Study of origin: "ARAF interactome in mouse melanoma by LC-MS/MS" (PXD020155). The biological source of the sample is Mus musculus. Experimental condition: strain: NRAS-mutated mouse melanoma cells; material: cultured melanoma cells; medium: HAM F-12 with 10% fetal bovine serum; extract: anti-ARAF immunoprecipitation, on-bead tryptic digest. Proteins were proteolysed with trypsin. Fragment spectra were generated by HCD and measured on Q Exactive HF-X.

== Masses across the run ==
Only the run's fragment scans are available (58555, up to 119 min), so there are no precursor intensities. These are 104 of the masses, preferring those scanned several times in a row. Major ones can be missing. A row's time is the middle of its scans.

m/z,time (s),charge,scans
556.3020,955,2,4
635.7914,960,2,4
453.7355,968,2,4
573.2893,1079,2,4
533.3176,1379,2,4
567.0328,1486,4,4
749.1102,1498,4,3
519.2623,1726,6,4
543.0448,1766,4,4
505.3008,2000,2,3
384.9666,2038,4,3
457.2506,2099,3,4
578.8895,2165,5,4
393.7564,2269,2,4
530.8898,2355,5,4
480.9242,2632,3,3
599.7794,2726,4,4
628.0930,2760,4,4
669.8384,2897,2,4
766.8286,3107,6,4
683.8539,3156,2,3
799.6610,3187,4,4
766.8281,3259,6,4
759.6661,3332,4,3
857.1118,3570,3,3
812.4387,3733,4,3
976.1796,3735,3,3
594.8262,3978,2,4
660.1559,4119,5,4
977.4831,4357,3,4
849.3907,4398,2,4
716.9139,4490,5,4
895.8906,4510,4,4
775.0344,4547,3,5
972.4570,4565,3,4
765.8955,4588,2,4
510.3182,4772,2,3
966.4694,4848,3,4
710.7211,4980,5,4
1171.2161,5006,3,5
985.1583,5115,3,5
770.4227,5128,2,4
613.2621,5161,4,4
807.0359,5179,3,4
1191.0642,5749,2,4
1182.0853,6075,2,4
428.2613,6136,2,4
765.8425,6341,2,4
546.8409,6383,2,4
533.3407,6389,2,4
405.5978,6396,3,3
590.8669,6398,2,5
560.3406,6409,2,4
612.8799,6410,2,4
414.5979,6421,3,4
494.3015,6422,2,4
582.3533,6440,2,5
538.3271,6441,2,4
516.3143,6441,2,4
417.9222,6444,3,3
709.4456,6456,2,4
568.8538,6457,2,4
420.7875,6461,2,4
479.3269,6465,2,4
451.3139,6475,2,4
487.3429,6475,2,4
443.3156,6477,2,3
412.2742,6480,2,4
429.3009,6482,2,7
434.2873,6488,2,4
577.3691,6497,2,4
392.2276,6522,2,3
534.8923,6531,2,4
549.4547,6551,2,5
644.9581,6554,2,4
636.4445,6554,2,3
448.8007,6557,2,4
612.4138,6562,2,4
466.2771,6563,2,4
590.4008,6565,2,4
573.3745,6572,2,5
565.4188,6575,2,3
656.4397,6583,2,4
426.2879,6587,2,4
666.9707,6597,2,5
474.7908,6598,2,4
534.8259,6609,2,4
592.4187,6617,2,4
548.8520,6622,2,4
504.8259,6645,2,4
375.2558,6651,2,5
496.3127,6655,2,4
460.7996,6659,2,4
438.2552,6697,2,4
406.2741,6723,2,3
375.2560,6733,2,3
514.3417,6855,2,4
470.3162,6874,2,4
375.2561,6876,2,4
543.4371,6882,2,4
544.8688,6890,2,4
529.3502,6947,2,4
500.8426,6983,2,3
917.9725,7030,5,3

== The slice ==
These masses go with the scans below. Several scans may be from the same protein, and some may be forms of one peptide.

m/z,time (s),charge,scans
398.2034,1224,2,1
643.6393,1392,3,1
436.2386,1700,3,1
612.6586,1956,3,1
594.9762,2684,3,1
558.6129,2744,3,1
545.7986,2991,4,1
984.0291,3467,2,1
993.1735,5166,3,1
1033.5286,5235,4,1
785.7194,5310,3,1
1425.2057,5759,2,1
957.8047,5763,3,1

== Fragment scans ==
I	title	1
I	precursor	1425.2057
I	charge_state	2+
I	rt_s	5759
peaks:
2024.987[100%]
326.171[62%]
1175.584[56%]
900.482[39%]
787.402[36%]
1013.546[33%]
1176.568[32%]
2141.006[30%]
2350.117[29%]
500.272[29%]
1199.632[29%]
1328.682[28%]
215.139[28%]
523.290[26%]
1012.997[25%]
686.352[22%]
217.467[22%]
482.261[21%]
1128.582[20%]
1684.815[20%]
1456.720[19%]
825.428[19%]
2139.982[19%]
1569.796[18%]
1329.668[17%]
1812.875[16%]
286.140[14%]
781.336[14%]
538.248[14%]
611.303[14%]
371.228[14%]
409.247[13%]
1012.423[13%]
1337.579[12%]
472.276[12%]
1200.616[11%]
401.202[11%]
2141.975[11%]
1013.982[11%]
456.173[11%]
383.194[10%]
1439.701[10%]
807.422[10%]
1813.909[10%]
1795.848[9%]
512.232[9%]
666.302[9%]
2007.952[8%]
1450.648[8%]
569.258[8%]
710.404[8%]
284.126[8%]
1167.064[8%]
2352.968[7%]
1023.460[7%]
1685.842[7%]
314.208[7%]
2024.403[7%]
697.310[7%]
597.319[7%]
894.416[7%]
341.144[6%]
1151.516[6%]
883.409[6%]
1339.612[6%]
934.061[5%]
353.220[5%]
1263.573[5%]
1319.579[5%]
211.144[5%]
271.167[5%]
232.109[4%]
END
Call: TLVGEPLDPDQDLQEADILTYNYVK (secure, 99%)
Ion assignments:
m/z 409.247: y(3)
m/z 523.290: y(4)
m/z 686.352: y(5)
m/z 787.402: y(6)
m/z 900.482: y(7)
m/z 1128.582: y(9)
m/z 1199.632: y(10)
m/z 1328.682: y(11)
m/z 1456.720: y(12)
m/z 1569.796: y(13)
m/z 1684.815: y(14)
m/z 1812.875: y(15)
m/z 2024.987: y(17)
m/z 1012.997: y(17)(2+)
m/z 2139.982: y(18)
m/z 2350.117: y(20)
m/z 1175.584: y(20)(2+)
m/z 215.139: b(2)
m/z 314.208: b(3)
m/z 371.228: b(4)
m/z 500.272: b(5)
m/z 597.319: b(6)
m/z 710.404: b(7)
m/z 825.428: b(8)
m/z 1439.701: y(12)-NH3
m/z 1795.848: y(15)-NH3
m/z 2007.952: y(17)-NH3
m/z 1167.064: y(20)-NH3(2+)
m/z 353.220: b(4)-H2O
m/z 482.261: b(5)-H2O
m/z 807.422: b(8)-H2O
m/z 1263.573: b(12)-NH3
m/z 472.276: a(5)
m/z 211.144: int(PL)
m/z 284.126: int(GEP)
m/z 286.140: int(VGE)
m/z 326.171: int(PLD)
m/z 341.144: int(PDQ)
m/z 383.194: int(VGEP)
m/z 456.173: int(DPDQ)
m/z 538.248: int(PLDPD)
m/z 569.258: int(PDQDL)
m/z 697.310: int(PDQDLQ)

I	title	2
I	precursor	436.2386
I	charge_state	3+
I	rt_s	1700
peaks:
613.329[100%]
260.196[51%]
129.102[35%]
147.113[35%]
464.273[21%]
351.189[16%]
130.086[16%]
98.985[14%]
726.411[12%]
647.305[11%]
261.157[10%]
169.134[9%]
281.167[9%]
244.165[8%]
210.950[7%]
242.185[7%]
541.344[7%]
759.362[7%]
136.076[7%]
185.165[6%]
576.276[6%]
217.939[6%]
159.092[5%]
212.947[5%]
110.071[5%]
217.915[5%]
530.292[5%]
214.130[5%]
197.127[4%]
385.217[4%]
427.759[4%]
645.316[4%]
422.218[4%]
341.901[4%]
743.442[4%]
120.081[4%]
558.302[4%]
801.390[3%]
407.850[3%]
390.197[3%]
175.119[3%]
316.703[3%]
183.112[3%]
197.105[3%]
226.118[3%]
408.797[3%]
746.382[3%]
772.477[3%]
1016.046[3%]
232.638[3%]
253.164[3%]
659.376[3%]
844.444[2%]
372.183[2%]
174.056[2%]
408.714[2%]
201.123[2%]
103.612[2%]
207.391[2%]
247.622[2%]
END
Call: GRHIPVAWENK (secure, 99%)
Ion assignments:
m/z 147.113: y(1)
m/z 261.157: y(2)
m/z 390.197: y(3)
m/z 576.276: y(4)
m/z 647.305: y(5)
m/z 746.382: y(6)
m/z 422.218: y(7)(2+)
m/z 214.130: b(2)
m/z 351.189: b(3)
m/z 464.273: b(4)
m/z 232.638: b(4)(2+)
m/z 281.167: b(5)(2+)
m/z 129.102: y(1)-H2O
m/z 130.086: y(1)-NH3
m/z 372.183: y(3)-H2O
m/z 197.105: b(2)-NH3
m/z 110.071: immonium H
m/z 159.092: immonium W

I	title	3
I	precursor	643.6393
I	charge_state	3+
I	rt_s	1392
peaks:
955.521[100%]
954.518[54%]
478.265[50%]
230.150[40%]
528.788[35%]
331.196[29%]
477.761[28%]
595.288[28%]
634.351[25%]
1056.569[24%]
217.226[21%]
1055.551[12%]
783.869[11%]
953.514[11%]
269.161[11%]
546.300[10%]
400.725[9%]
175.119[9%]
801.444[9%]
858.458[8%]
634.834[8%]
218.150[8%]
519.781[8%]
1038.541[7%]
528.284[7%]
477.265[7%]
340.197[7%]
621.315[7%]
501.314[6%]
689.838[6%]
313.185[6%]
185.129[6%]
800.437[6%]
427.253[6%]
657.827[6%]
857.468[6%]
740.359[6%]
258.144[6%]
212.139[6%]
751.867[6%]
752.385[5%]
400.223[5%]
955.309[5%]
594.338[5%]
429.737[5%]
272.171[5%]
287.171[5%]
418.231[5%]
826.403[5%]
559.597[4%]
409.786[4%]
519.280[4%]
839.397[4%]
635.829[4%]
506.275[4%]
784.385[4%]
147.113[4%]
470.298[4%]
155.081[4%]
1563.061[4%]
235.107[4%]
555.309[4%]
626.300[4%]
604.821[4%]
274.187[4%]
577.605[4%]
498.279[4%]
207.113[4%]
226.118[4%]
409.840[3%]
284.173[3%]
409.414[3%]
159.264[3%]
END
Call: FSQSTGDTDKVM(ox)DTKPR (probable, 90%)
Ion assignments:
m/z 175.119: y(1)
m/z 272.171: y(2)
m/z 501.314: y(4)
m/z 689.838: y(12)(2+)
m/z 740.359: y(13)(2+)
m/z 783.869: y(14)(2+)
m/z 235.107: b(2)
m/z 839.397: y(15)-NH3(2+)
m/z 207.113: a(2)

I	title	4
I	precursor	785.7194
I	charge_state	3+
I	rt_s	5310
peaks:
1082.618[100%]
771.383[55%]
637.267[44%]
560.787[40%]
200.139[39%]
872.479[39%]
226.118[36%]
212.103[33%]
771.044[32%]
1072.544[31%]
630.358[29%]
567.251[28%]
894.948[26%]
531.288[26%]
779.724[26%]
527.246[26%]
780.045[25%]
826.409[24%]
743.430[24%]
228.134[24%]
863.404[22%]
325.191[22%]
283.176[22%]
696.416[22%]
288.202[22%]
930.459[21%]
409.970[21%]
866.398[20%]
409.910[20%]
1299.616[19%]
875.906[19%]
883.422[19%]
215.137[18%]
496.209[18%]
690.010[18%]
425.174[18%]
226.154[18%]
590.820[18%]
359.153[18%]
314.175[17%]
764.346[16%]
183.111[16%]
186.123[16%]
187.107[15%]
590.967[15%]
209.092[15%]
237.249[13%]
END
Call: TADHAAPEITLDPLEIVGGEIR with a calcium ion in place of two protons (+37.947 Da) (unlocalised) (uncertain, 40%)
Ion assignments:
m/z 288.202: y(2)
m/z 531.288: y(5)
m/z 630.358: y(6)
m/z 743.430: y(7)
m/z 872.479: y(8)
m/z 1082.618: y(10)
m/z 894.948: y(16)(2+)
m/z 930.459: y(17)(2+)
m/z 690.010: y(19)(3+)
m/z 425.174: b(4)
m/z 496.209: b(5)
m/z 567.251: b(6)
m/z 560.787: b(11)(2+)
m/z 637.267: b(12)(2+)
m/z 863.404: b(16)(2+)
m/z 779.724: precursor-H2O(3+)
m/z 780.045: precursor-NH3(3+)
m/z 215.137: int(IT)

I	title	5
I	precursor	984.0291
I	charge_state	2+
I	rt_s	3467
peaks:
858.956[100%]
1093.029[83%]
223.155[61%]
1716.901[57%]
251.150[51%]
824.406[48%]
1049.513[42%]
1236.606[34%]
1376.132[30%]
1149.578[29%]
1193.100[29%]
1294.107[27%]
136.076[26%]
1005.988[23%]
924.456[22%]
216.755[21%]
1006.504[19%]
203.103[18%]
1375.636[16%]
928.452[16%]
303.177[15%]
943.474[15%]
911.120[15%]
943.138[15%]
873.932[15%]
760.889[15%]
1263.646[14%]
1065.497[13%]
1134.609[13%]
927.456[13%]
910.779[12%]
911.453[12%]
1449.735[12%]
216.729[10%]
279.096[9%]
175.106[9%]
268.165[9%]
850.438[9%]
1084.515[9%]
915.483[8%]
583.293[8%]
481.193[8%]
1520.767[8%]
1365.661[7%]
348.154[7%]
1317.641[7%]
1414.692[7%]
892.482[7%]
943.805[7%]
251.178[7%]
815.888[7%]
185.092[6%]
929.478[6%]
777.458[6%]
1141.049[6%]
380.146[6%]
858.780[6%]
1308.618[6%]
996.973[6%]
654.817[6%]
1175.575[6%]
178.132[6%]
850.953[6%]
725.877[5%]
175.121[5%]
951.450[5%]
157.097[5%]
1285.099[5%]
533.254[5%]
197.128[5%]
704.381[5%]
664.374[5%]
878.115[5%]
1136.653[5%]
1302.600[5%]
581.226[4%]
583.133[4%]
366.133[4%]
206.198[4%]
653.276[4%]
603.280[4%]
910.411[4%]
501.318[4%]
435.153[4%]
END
Call: HIPVAWENKDIYAAAIR (secure, 99%)
Ion assignments:
m/z 175.121: y(1)
m/z 501.318: y(5)
m/z 664.374: y(6)
m/z 777.458: y(7)
m/z 892.482: y(8)
m/z 1134.609: y(10)
m/z 1263.646: y(11)
m/z 1449.735: y(12)
m/z 1520.767: y(13)
m/z 760.889: y(13)(2+)
m/z 1716.901: y(15)
m/z 858.956: y(15)(2+)
m/z 915.483: y(16)(2+)
m/z 251.150: b(2)
m/z 704.381: b(6)
m/z 850.438: y(15)-NH3(2+)
m/z 929.478: b(8)-H2O
m/z 223.155: a(2)
m/z 268.165: int(PVA)
m/z 136.076: immonium Y

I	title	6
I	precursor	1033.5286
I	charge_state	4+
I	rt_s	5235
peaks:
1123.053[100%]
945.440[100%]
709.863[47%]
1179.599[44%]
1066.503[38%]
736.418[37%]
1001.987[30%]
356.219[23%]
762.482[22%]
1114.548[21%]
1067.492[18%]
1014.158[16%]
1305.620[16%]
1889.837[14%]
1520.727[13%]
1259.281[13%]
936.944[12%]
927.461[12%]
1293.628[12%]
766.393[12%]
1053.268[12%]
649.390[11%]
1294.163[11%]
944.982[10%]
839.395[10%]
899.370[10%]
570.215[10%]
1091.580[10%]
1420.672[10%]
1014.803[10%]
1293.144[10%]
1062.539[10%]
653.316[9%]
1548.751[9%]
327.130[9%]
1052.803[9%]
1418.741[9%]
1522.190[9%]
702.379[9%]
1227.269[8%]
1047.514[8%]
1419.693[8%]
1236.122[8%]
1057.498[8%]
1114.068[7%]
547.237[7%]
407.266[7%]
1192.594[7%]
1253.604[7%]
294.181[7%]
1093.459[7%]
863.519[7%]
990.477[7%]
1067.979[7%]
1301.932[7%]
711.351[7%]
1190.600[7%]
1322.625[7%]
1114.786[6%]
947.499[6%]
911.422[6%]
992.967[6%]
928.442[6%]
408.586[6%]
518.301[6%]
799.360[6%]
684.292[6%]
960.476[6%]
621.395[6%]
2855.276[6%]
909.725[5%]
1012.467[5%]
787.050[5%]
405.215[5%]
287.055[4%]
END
Call: ILEPPVLTLDPNDENLILEIPDEKEEATSNSPSKENK (secure, 99%)
Ion assignments:
m/z 518.301: y(4)
m/z 702.379: y(6)
m/z 990.477: y(9)
m/z 1420.672: y(13)
m/z 1548.751: y(14)
m/z 839.395: y(15)(2+)
m/z 1889.837: y(17)
m/z 945.440: y(17)(2+)
m/z 1001.987: y(18)(2+)
m/z 1066.503: y(19)(2+)
m/z 711.351: y(19)(3+)
m/z 1123.053: y(20)(2+)
m/z 1179.599: y(21)(2+)
m/z 1236.122: y(22)(2+)
m/z 1293.144: y(23)(2+)
m/z 1520.727: y(27)(2+)
m/z 1014.158: y(27)(3+)
m/z 1259.281: y(34)(3+)
m/z 356.219: b(3)
m/z 649.390: b(6)
m/z 762.482: b(7)
m/z 863.519: b(8)
m/z 936.944: y(17)-NH3(2+)
m/z 992.967: y(18)-H2O(2+)
m/z 1057.498: y(19)-H2O(2+)
m/z 1114.548: y(20)-NH3(2+)
m/z 621.395: a(6)
m/z 294.181: int(PPV)
m/z 327.130: int(DPN)
m/z 407.266: int(PPVL)
m/z 570.215: int(PNDEN)

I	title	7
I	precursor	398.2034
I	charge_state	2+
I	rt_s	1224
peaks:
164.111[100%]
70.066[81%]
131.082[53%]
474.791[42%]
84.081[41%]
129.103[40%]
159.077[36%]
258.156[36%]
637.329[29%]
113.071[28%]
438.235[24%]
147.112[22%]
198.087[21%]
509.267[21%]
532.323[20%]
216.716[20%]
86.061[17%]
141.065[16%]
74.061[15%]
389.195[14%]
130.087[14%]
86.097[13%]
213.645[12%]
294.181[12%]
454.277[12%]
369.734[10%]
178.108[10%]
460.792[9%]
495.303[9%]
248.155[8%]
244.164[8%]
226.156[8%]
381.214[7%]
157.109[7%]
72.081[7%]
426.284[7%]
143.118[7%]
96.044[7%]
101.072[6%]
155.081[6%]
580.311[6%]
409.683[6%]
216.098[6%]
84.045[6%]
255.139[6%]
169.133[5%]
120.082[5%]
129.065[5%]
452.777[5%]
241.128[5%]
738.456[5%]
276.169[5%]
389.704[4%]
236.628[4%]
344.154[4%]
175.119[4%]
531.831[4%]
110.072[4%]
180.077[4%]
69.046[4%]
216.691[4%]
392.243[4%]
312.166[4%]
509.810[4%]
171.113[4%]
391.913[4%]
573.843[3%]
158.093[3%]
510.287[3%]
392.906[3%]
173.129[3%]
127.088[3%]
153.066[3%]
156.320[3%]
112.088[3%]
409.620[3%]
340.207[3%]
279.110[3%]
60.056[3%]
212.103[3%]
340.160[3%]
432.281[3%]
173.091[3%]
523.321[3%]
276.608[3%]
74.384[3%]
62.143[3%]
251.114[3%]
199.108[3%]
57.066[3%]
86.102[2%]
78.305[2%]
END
Call: GTGAAGSFK (secure, 99%)
Ion assignments:
m/z 147.112: y(1)
m/z 294.181: y(2)
m/z 381.214: y(3)
m/z 438.235: y(4)
m/z 509.267: y(5)
m/z 255.139: y(5)(2+)
m/z 580.311: y(6)
m/z 637.329: y(7)
m/z 159.077: b(2)
m/z 216.098: b(3)
m/z 129.103: y(1)-H2O
m/z 130.087: y(1)-NH3
m/z 276.169: y(2)-H2O
m/z 141.065: b(2)-H2O
m/z 198.087: b(3)-H2O
m/z 340.160: b(5)-H2O
m/z 131.082: a(2)
m/z 389.195: precursor-H2O(2+)
m/z 74.061: immonium T
m/z 84.081: immonium K-NH3
m/z 120.082: immonium F

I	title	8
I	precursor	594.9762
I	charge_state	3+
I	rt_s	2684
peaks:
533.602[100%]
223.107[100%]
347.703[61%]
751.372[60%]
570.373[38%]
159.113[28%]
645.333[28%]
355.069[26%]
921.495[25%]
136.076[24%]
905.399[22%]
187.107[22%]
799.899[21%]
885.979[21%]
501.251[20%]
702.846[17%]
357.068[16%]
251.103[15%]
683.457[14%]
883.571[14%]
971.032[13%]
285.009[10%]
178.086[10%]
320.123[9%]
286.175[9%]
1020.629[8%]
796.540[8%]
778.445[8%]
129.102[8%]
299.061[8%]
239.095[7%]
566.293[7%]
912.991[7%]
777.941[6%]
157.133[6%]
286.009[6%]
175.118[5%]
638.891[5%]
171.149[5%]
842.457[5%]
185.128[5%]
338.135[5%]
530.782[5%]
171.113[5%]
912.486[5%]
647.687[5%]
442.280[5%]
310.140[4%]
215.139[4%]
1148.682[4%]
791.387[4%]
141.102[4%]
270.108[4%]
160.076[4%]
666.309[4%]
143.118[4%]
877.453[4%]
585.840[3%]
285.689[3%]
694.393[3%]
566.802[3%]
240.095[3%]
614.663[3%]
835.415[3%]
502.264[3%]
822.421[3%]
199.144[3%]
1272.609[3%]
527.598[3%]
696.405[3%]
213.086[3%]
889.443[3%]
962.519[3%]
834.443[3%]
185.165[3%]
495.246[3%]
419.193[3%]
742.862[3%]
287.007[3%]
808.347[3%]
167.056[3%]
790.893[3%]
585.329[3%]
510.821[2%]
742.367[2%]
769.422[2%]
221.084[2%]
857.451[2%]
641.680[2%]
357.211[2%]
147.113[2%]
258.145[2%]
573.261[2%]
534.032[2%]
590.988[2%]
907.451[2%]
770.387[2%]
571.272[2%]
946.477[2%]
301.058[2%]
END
Call: IAPPDGTAGPPDSRYIR (secure, 99%)
Ion assignments:
m/z 175.118: y(1)
m/z 694.393: y(5)
m/z 347.703: y(5)(2+)
m/z 502.264: y(8)(2+)
m/z 530.782: y(9)(2+)
m/z 566.293: y(10)(2+)
m/z 645.333: y(12)(2+)
m/z 702.846: y(13)(2+)
m/z 751.372: y(14)(2+)
m/z 501.251: y(14)(3+)
m/z 799.899: y(15)(2+)
m/z 533.602: y(15)(3+)
m/z 835.415: y(16)(2+)
m/z 185.128: b(2)
m/z 877.453: b(10)
m/z 889.443: y(7)-NH3
m/z 742.367: y(14)-H2O(2+)
m/z 742.862: y(14)-NH3(2+)
m/z 790.893: y(15)-H2O(2+)
m/z 791.387: y(15)-NH3(2+)
m/z 157.133: a(2)
m/z 270.108: int(PDG)
m/z 310.140: int(PPD)
m/z 136.076: immonium Y
Probable second peptide in the scan: SYSVVASEYDKQHSILPARVK (4+), giving y(1) 147.113, b(2) 251.103, b(3) 338.135, y(5) 570.373, y(6) 683.457, y(7) 796.540, y(8) 883.571, y(9) 1020.629, y(10) 1148.682

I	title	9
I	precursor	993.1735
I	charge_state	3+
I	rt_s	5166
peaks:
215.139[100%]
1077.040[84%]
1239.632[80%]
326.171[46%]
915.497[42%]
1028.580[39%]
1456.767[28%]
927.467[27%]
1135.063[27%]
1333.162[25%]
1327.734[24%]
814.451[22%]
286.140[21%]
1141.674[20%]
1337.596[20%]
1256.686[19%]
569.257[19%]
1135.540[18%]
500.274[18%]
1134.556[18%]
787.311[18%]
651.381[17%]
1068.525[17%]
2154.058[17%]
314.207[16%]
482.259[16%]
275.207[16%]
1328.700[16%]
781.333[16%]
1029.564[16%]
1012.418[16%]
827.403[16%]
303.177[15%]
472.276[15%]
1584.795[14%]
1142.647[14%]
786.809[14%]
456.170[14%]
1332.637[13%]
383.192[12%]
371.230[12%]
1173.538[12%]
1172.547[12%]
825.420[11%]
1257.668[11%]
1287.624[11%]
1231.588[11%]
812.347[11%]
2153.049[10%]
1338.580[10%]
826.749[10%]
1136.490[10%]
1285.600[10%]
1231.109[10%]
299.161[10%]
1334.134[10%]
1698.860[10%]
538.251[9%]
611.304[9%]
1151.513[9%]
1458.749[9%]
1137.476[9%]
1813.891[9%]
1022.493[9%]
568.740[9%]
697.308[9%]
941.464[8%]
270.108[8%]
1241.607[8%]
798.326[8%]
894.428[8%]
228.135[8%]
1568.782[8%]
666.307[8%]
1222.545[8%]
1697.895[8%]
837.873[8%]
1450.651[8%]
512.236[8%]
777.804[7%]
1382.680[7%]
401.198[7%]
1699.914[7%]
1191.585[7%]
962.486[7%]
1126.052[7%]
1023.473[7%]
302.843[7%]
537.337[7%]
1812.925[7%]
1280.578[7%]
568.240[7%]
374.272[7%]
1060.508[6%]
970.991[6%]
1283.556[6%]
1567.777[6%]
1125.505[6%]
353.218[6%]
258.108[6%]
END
Compared with scan 1, this peptide measures about 128.10 Da heavier. Recurring here: scan 1's b(2), b(3), b(4), b(5) and b(8). Moved by the same mass: that scan's y(3) to 537.337 (y(4) here), y(4) to 651.381 (y(5) here), y(5) to 814.451 (y(6) here), y(6) to 915.497 (y(7) here), y(7) to 1028.580 (y(8) here).
Call: TLVGEPLDPDQDLQEADILTYNYVKK (secure, 99%)
Ion assignments:
m/z 275.207: y(2)
m/z 374.272: y(3)
m/z 537.337: y(4)
m/z 651.381: y(5)
m/z 814.451: y(6)
m/z 915.497: y(7)
m/z 1028.580: y(8)
m/z 1141.674: y(9)
m/z 1256.686: y(10)
m/z 1327.734: y(11)
m/z 1456.767: y(12)
m/z 1584.795: y(13)
m/z 1697.895: y(14)
m/z 1812.925: y(15)
m/z 970.991: y(16)(2+)
m/z 2153.049: y(18)
m/z 1077.040: y(18)(2+)
m/z 1134.556: y(19)(2+)
m/z 1239.632: y(21)(2+)
m/z 1332.637: y(23)(2+)
m/z 215.139: b(2)
m/z 314.207: b(3)
m/z 371.230: b(4)
m/z 500.274: b(5)
m/z 825.420: b(8)
m/z 1280.578: b(12)
m/z 1567.777: y(13)-NH3
m/z 962.486: y(16)-NH3(2+)
m/z 1068.525: y(18)-NH3(2+)
m/z 1126.052: y(19)-NH3(2+)
m/z 1231.109: y(21)-NH3(2+)
m/z 353.218: b(4)-H2O
m/z 482.259: b(5)-H2O
m/z 472.276: a(5)
m/z 258.108: int(QE)
m/z 286.140: int(VGE)
m/z 326.171: int(PLD)
m/z 383.192: int(VGEP)
m/z 456.170: int(DPDQ)
m/z 538.251: int(PLDPD)
m/z 569.257: int(PDQDL)
m/z 666.307: int(PLDPDQ)
m/z 1135.063: y(19)(2+) iso1
m/z 1568.782: y(13)-NH3 iso1
m/z 2154.058: y(18) iso1

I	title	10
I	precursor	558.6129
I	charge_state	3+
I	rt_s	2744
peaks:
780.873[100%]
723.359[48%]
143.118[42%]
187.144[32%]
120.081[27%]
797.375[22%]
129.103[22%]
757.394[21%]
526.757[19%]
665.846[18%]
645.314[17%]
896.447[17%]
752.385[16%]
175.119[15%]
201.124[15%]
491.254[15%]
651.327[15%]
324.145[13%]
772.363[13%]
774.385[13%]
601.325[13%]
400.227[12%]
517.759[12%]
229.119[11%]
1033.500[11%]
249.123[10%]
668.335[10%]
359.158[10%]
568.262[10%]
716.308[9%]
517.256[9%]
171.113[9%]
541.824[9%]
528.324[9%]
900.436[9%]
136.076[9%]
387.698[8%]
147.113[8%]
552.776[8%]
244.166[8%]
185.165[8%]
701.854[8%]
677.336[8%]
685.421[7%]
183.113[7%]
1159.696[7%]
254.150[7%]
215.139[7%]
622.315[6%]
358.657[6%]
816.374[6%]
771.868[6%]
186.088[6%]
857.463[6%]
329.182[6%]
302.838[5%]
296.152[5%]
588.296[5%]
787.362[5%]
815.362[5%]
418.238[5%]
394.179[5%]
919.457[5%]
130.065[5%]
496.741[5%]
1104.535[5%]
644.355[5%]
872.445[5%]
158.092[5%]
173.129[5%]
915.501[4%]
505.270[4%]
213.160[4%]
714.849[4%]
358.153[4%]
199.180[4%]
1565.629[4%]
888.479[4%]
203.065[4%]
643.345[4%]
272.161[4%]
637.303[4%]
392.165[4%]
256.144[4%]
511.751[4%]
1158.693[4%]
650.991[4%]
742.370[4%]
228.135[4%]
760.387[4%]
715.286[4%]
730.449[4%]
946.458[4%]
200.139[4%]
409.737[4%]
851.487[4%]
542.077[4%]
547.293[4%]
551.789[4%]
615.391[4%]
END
Call: IDDEVRTAPWNTTR (secure, 99%)
Ion assignments:
m/z 175.119: y(1)
m/z 491.254: y(4)
m/z 677.336: y(5)
m/z 774.385: y(6)
m/z 387.698: y(6)(2+)
m/z 551.789: y(9)(2+)
m/z 601.325: y(10)(2+)
m/z 665.846: y(11)(2+)
m/z 723.359: y(12)(2+)
m/z 780.873: y(13)(2+)
m/z 229.119: b(2)
m/z 900.436: b(8)
m/z 158.092: y(1)-NH3
m/z 714.849: y(12)-NH3(2+)
m/z 771.868: y(13)-H2O(2+)
m/z 772.363: y(13)-NH3(2+)
m/z 201.124: a(2)
m/z 872.445: a(8)
Probable second peptide in the scan: GITINAAHVEYSTAAR (3+), giving b(2) 171.113, b(3) 272.161, y(4) 418.238, y(5) 505.270, y(6) 668.335, y(7) 797.375, y(8) 896.447, y(9) 1033.500, y(10) 1104.535

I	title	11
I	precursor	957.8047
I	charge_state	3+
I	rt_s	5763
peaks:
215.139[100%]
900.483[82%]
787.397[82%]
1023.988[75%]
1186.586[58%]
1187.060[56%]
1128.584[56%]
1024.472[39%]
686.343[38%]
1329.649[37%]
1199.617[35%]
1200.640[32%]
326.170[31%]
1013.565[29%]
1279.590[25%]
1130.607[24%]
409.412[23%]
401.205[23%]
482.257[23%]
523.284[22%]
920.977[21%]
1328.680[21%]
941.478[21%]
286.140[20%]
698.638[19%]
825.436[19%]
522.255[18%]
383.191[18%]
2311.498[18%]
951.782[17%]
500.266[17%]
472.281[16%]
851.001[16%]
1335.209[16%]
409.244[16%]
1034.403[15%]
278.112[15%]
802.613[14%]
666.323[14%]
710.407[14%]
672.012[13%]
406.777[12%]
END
Against scan 1, this peptide measures about 22.00 Da heavier. Recurring here: that scan's y(3), y(4), y(5), y(6), y(7), y(9), y(10) and y(11). Shifted by that mass, divided by the ion's charge: scan 1's y(17)(2+) to 1023.988, y(20)(2+) to 1186.586.
Call: TLVGEPLDPDQDLQEADILTYNYVK with a sodium ion in place of a proton (+21.982 Da); the site is not settled (probable, 90%)
Ion assignments:
m/z 409.244: y(3)
m/z 523.284: y(4)
m/z 686.343: y(5)
m/z 787.397: y(6)
m/z 900.483: y(7)
m/z 1013.565: y(8)
m/z 1128.584: y(9)
m/z 1199.617: y(10)
m/z 1328.680: y(11)
m/z 1023.988: y(17)(2+)
m/z 1186.586: y(20)(2+)
m/z 1279.590: y(22)(2+)
m/z 215.139: b(2)
m/z 500.266: b(5)
m/z 710.407: b(7)
m/z 825.436: b(8)
m/z 482.257: b(5)-H2O
m/z 951.782: precursor-H2O(3+)
m/z 278.112: int(YN)
m/z 286.140: int(VGE)
m/z 326.170: int(PLD)
m/z 383.191: int(VGEP)

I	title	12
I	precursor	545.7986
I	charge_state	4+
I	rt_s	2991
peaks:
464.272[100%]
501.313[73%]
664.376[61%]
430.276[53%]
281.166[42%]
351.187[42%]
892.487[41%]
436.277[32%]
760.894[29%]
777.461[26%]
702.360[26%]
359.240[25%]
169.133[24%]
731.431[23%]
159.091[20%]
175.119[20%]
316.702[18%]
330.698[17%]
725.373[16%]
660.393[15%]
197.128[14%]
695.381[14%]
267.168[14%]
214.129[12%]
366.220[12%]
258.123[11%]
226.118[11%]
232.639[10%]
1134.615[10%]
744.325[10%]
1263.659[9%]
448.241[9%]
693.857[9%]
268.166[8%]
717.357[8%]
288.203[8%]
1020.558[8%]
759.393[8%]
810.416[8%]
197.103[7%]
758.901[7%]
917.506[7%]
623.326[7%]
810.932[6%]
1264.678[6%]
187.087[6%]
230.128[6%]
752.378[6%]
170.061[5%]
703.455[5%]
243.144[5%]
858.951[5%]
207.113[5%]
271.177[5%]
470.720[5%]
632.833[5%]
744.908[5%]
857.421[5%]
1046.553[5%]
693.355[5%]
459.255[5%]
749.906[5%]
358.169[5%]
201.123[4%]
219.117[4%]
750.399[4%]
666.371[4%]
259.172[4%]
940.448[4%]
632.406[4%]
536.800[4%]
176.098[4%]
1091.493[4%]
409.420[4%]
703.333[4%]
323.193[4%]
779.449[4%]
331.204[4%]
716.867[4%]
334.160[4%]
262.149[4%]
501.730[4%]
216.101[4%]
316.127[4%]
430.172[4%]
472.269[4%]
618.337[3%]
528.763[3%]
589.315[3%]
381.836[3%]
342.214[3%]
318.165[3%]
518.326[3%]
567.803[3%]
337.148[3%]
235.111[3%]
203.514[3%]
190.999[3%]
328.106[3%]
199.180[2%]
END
Relative to scan 5, this peptide measures about 213.12 Da heavier. Shared peaks include scan 5's y(5), y(6), y(7), y(8), y(10), y(11), y(13)(2+) and y(15)(2+). Moved by the same mass: that scan's b(2) to 464.272 (b(4) here), b(6) to 917.506 (b(8) here).
Call: GRHIPVAWENKDIYAAAIR (secure, 99%)
Ion assignments:
m/z 175.119: y(1)
m/z 288.203: y(2)
m/z 359.240: y(3)
m/z 430.276: y(4)
m/z 501.313: y(5)
m/z 664.376: y(6)
m/z 777.461: y(7)
m/z 892.487: y(8)
m/z 1134.615: y(10)
m/z 1263.659: y(11)
m/z 725.373: y(12)(2+)
m/z 760.894: y(13)(2+)
m/z 858.951: y(15)(2+)
m/z 214.129: b(2)
m/z 351.187: b(3)
m/z 176.098: b(3)(2+)
m/z 464.272: b(4)
m/z 232.639: b(4)(2+)
m/z 281.166: b(5)(2+)
m/z 660.393: b(6)
m/z 330.698: b(6)(2+)
m/z 731.431: b(7)
m/z 366.220: b(7)(2+)
m/z 917.506: b(8)
m/z 459.255: b(8)(2+)
m/z 1046.553: b(9)
m/z 702.360: b(12)(2+)
m/z 758.901: b(13)(2+)
m/z 271.177: y(2)-NH3
m/z 342.214: y(3)-NH3
m/z 623.326: y(11)-H2O(2+)
m/z 716.867: y(12)-NH3(2+)
m/z 752.378: y(13)-NH3(2+)
m/z 197.103: b(2)-NH3
m/z 334.160: b(3)-NH3
m/z 693.355: b(12)-H2O(2+)
m/z 749.906: b(13)-H2O(2+)
m/z 323.193: a(3)
m/z 436.277: a(4)
m/z 169.133: int(PV-CO)
m/z 197.128: int(PV)
m/z 230.128: int(AW-CO)
m/z 243.144: int(NK)
m/z 258.123: int(AW)
m/z 268.166: int(PVA)
m/z 316.127: int(WE)
m/z 358.169: int(NKD)
m/z 430.172: int(WEN)
m/z 159.091: immonium W

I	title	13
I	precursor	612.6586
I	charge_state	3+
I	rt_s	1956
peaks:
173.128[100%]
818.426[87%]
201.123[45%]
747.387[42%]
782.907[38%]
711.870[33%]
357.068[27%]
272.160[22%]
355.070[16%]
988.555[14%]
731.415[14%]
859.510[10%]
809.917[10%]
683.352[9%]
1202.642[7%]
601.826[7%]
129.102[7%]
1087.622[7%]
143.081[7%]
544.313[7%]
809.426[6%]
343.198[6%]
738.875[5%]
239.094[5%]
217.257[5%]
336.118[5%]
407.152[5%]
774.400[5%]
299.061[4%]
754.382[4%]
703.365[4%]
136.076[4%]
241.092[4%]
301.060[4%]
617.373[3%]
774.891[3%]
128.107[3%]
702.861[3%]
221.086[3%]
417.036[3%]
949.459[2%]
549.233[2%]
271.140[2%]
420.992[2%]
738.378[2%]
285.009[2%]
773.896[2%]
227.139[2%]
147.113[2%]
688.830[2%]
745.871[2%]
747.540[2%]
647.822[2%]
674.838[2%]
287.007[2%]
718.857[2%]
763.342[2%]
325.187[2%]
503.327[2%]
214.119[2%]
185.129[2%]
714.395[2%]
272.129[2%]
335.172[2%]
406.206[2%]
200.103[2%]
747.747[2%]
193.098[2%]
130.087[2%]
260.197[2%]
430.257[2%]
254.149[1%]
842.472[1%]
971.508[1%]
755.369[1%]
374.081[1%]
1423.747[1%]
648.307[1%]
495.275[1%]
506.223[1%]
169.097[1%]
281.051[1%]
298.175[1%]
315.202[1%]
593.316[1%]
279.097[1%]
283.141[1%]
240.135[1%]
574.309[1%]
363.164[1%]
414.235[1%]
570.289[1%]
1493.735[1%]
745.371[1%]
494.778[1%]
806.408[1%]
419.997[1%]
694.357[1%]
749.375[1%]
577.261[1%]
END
Call: SLAAAGYDVEKNNSRIK (secure, 99%)
Ion assignments:
m/z 147.113: y(1)
m/z 260.197: y(2)
m/z 503.327: y(4)
m/z 617.373: y(5)
m/z 731.415: y(6)
m/z 859.510: y(7)
m/z 430.257: y(7)(2+)
m/z 988.555: y(8)
m/z 494.778: y(8)(2+)
m/z 1087.622: y(9)
m/z 544.313: y(9)(2+)
m/z 1202.642: y(10)
m/z 601.826: y(10)(2+)
m/z 683.352: y(11)(2+)
m/z 711.870: y(12)(2+)
m/z 747.387: y(13)(2+)
m/z 782.907: y(14)(2+)
m/z 818.426: y(15)(2+)
m/z 201.123: b(2)
m/z 272.160: b(3)
m/z 343.198: b(4)
m/z 414.235: b(5)
m/z 129.102: y(1)-H2O
m/z 130.087: y(1)-NH3
m/z 714.395: y(6)-NH3
m/z 593.316: y(10)-NH3(2+)
m/z 674.838: y(11)-NH3(2+)
m/z 702.861: y(12)-H2O(2+)
m/z 703.365: y(12)-NH3(2+)
m/z 738.378: y(13)-H2O(2+)
m/z 738.875: y(13)-NH3(2+)
m/z 773.896: y(14)-H2O(2+)
m/z 774.400: y(14)-NH3(2+)
m/z 809.426: y(15)-H2O(2+)
m/z 809.917: y(15)-NH3(2+)
m/z 254.149: b(3)-H2O
m/z 325.187: b(4)-H2O
m/z 173.128: a(2)
m/z 315.202: a(4)
m/z 143.081: int(AA)
m/z 185.129: int(LA)
m/z 200.103: int(AAG)
m/z 214.119: int(AAA)
m/z 271.140: int(AAAG)
m/z 279.097: int(YD)
m/z 336.118: int(GYD)
m/z 363.164: int(AAGY)
m/z 136.076: immonium Y
m/z 495.275: y(8)(2+) iso1

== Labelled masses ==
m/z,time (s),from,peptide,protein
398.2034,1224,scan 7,GTGAAGSFK,H1-1
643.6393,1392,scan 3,FSQSTGDTDKVM(ox)DTKPR,Taf1
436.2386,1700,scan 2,GRHIPVAWENK,Hectd4
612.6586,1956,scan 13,SLAAAGYDVEKNNSRIK,H1-1
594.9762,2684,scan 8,IAPPDGTAGPPDSRYIR,Hectd4
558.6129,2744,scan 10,IDDEVRTAPWNTTR,Taf1
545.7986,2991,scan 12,GRHIPVAWENKDIYAAAIR,Hectd4
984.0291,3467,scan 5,HIPVAWENKDIYAAAIR,Hectd4
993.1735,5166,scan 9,TLVGEPLDPDQDLQEADILTYNYVKK,Hectd4
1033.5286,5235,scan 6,ILEPPVLTLDPNDENLILEIPDEKEEATSNSPSKENK,Taf1
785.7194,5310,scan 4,"TADHAAPEITLDPLEIVGGEIR plus a calcium ion in place of two protons (+37.947 Da), site not determined (only a guess)","Hectd4, if the peptide is right"
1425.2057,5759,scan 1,TLVGEPLDPDQDLQEADILTYNYVK,Hectd4
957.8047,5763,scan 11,TLVGEPLDPDQDLQEADILTYNYVK with a sodium ion in place of a proton (+21.982 Da); the site is not settled,Hectd4

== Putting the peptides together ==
- Scans 1, 2, 5, 8, 9, 11 and 12: 6 peptides of HECT domain E3 ubiquitin protein ligase 4 (Hectd4, E9Q2E4). These scans cover residues 4151-4176, 4228-4246 and 4366-4382 of its 4418 residues. Scan 4 may belong here too.
- Scans 3, 6 and 10: 3 peptides of Transcription initiation factor TFIID subunit 1 (Taf1, Q80UV9). These scans cover residues 342-358, 515-551 and 944-957 of its 1891 residues.
- Scans 7 and 13: 2 peptides of Histone H1.1 (H1-1, P43275). These scans cover residues 67-83 and 100-108 of its 213 residues.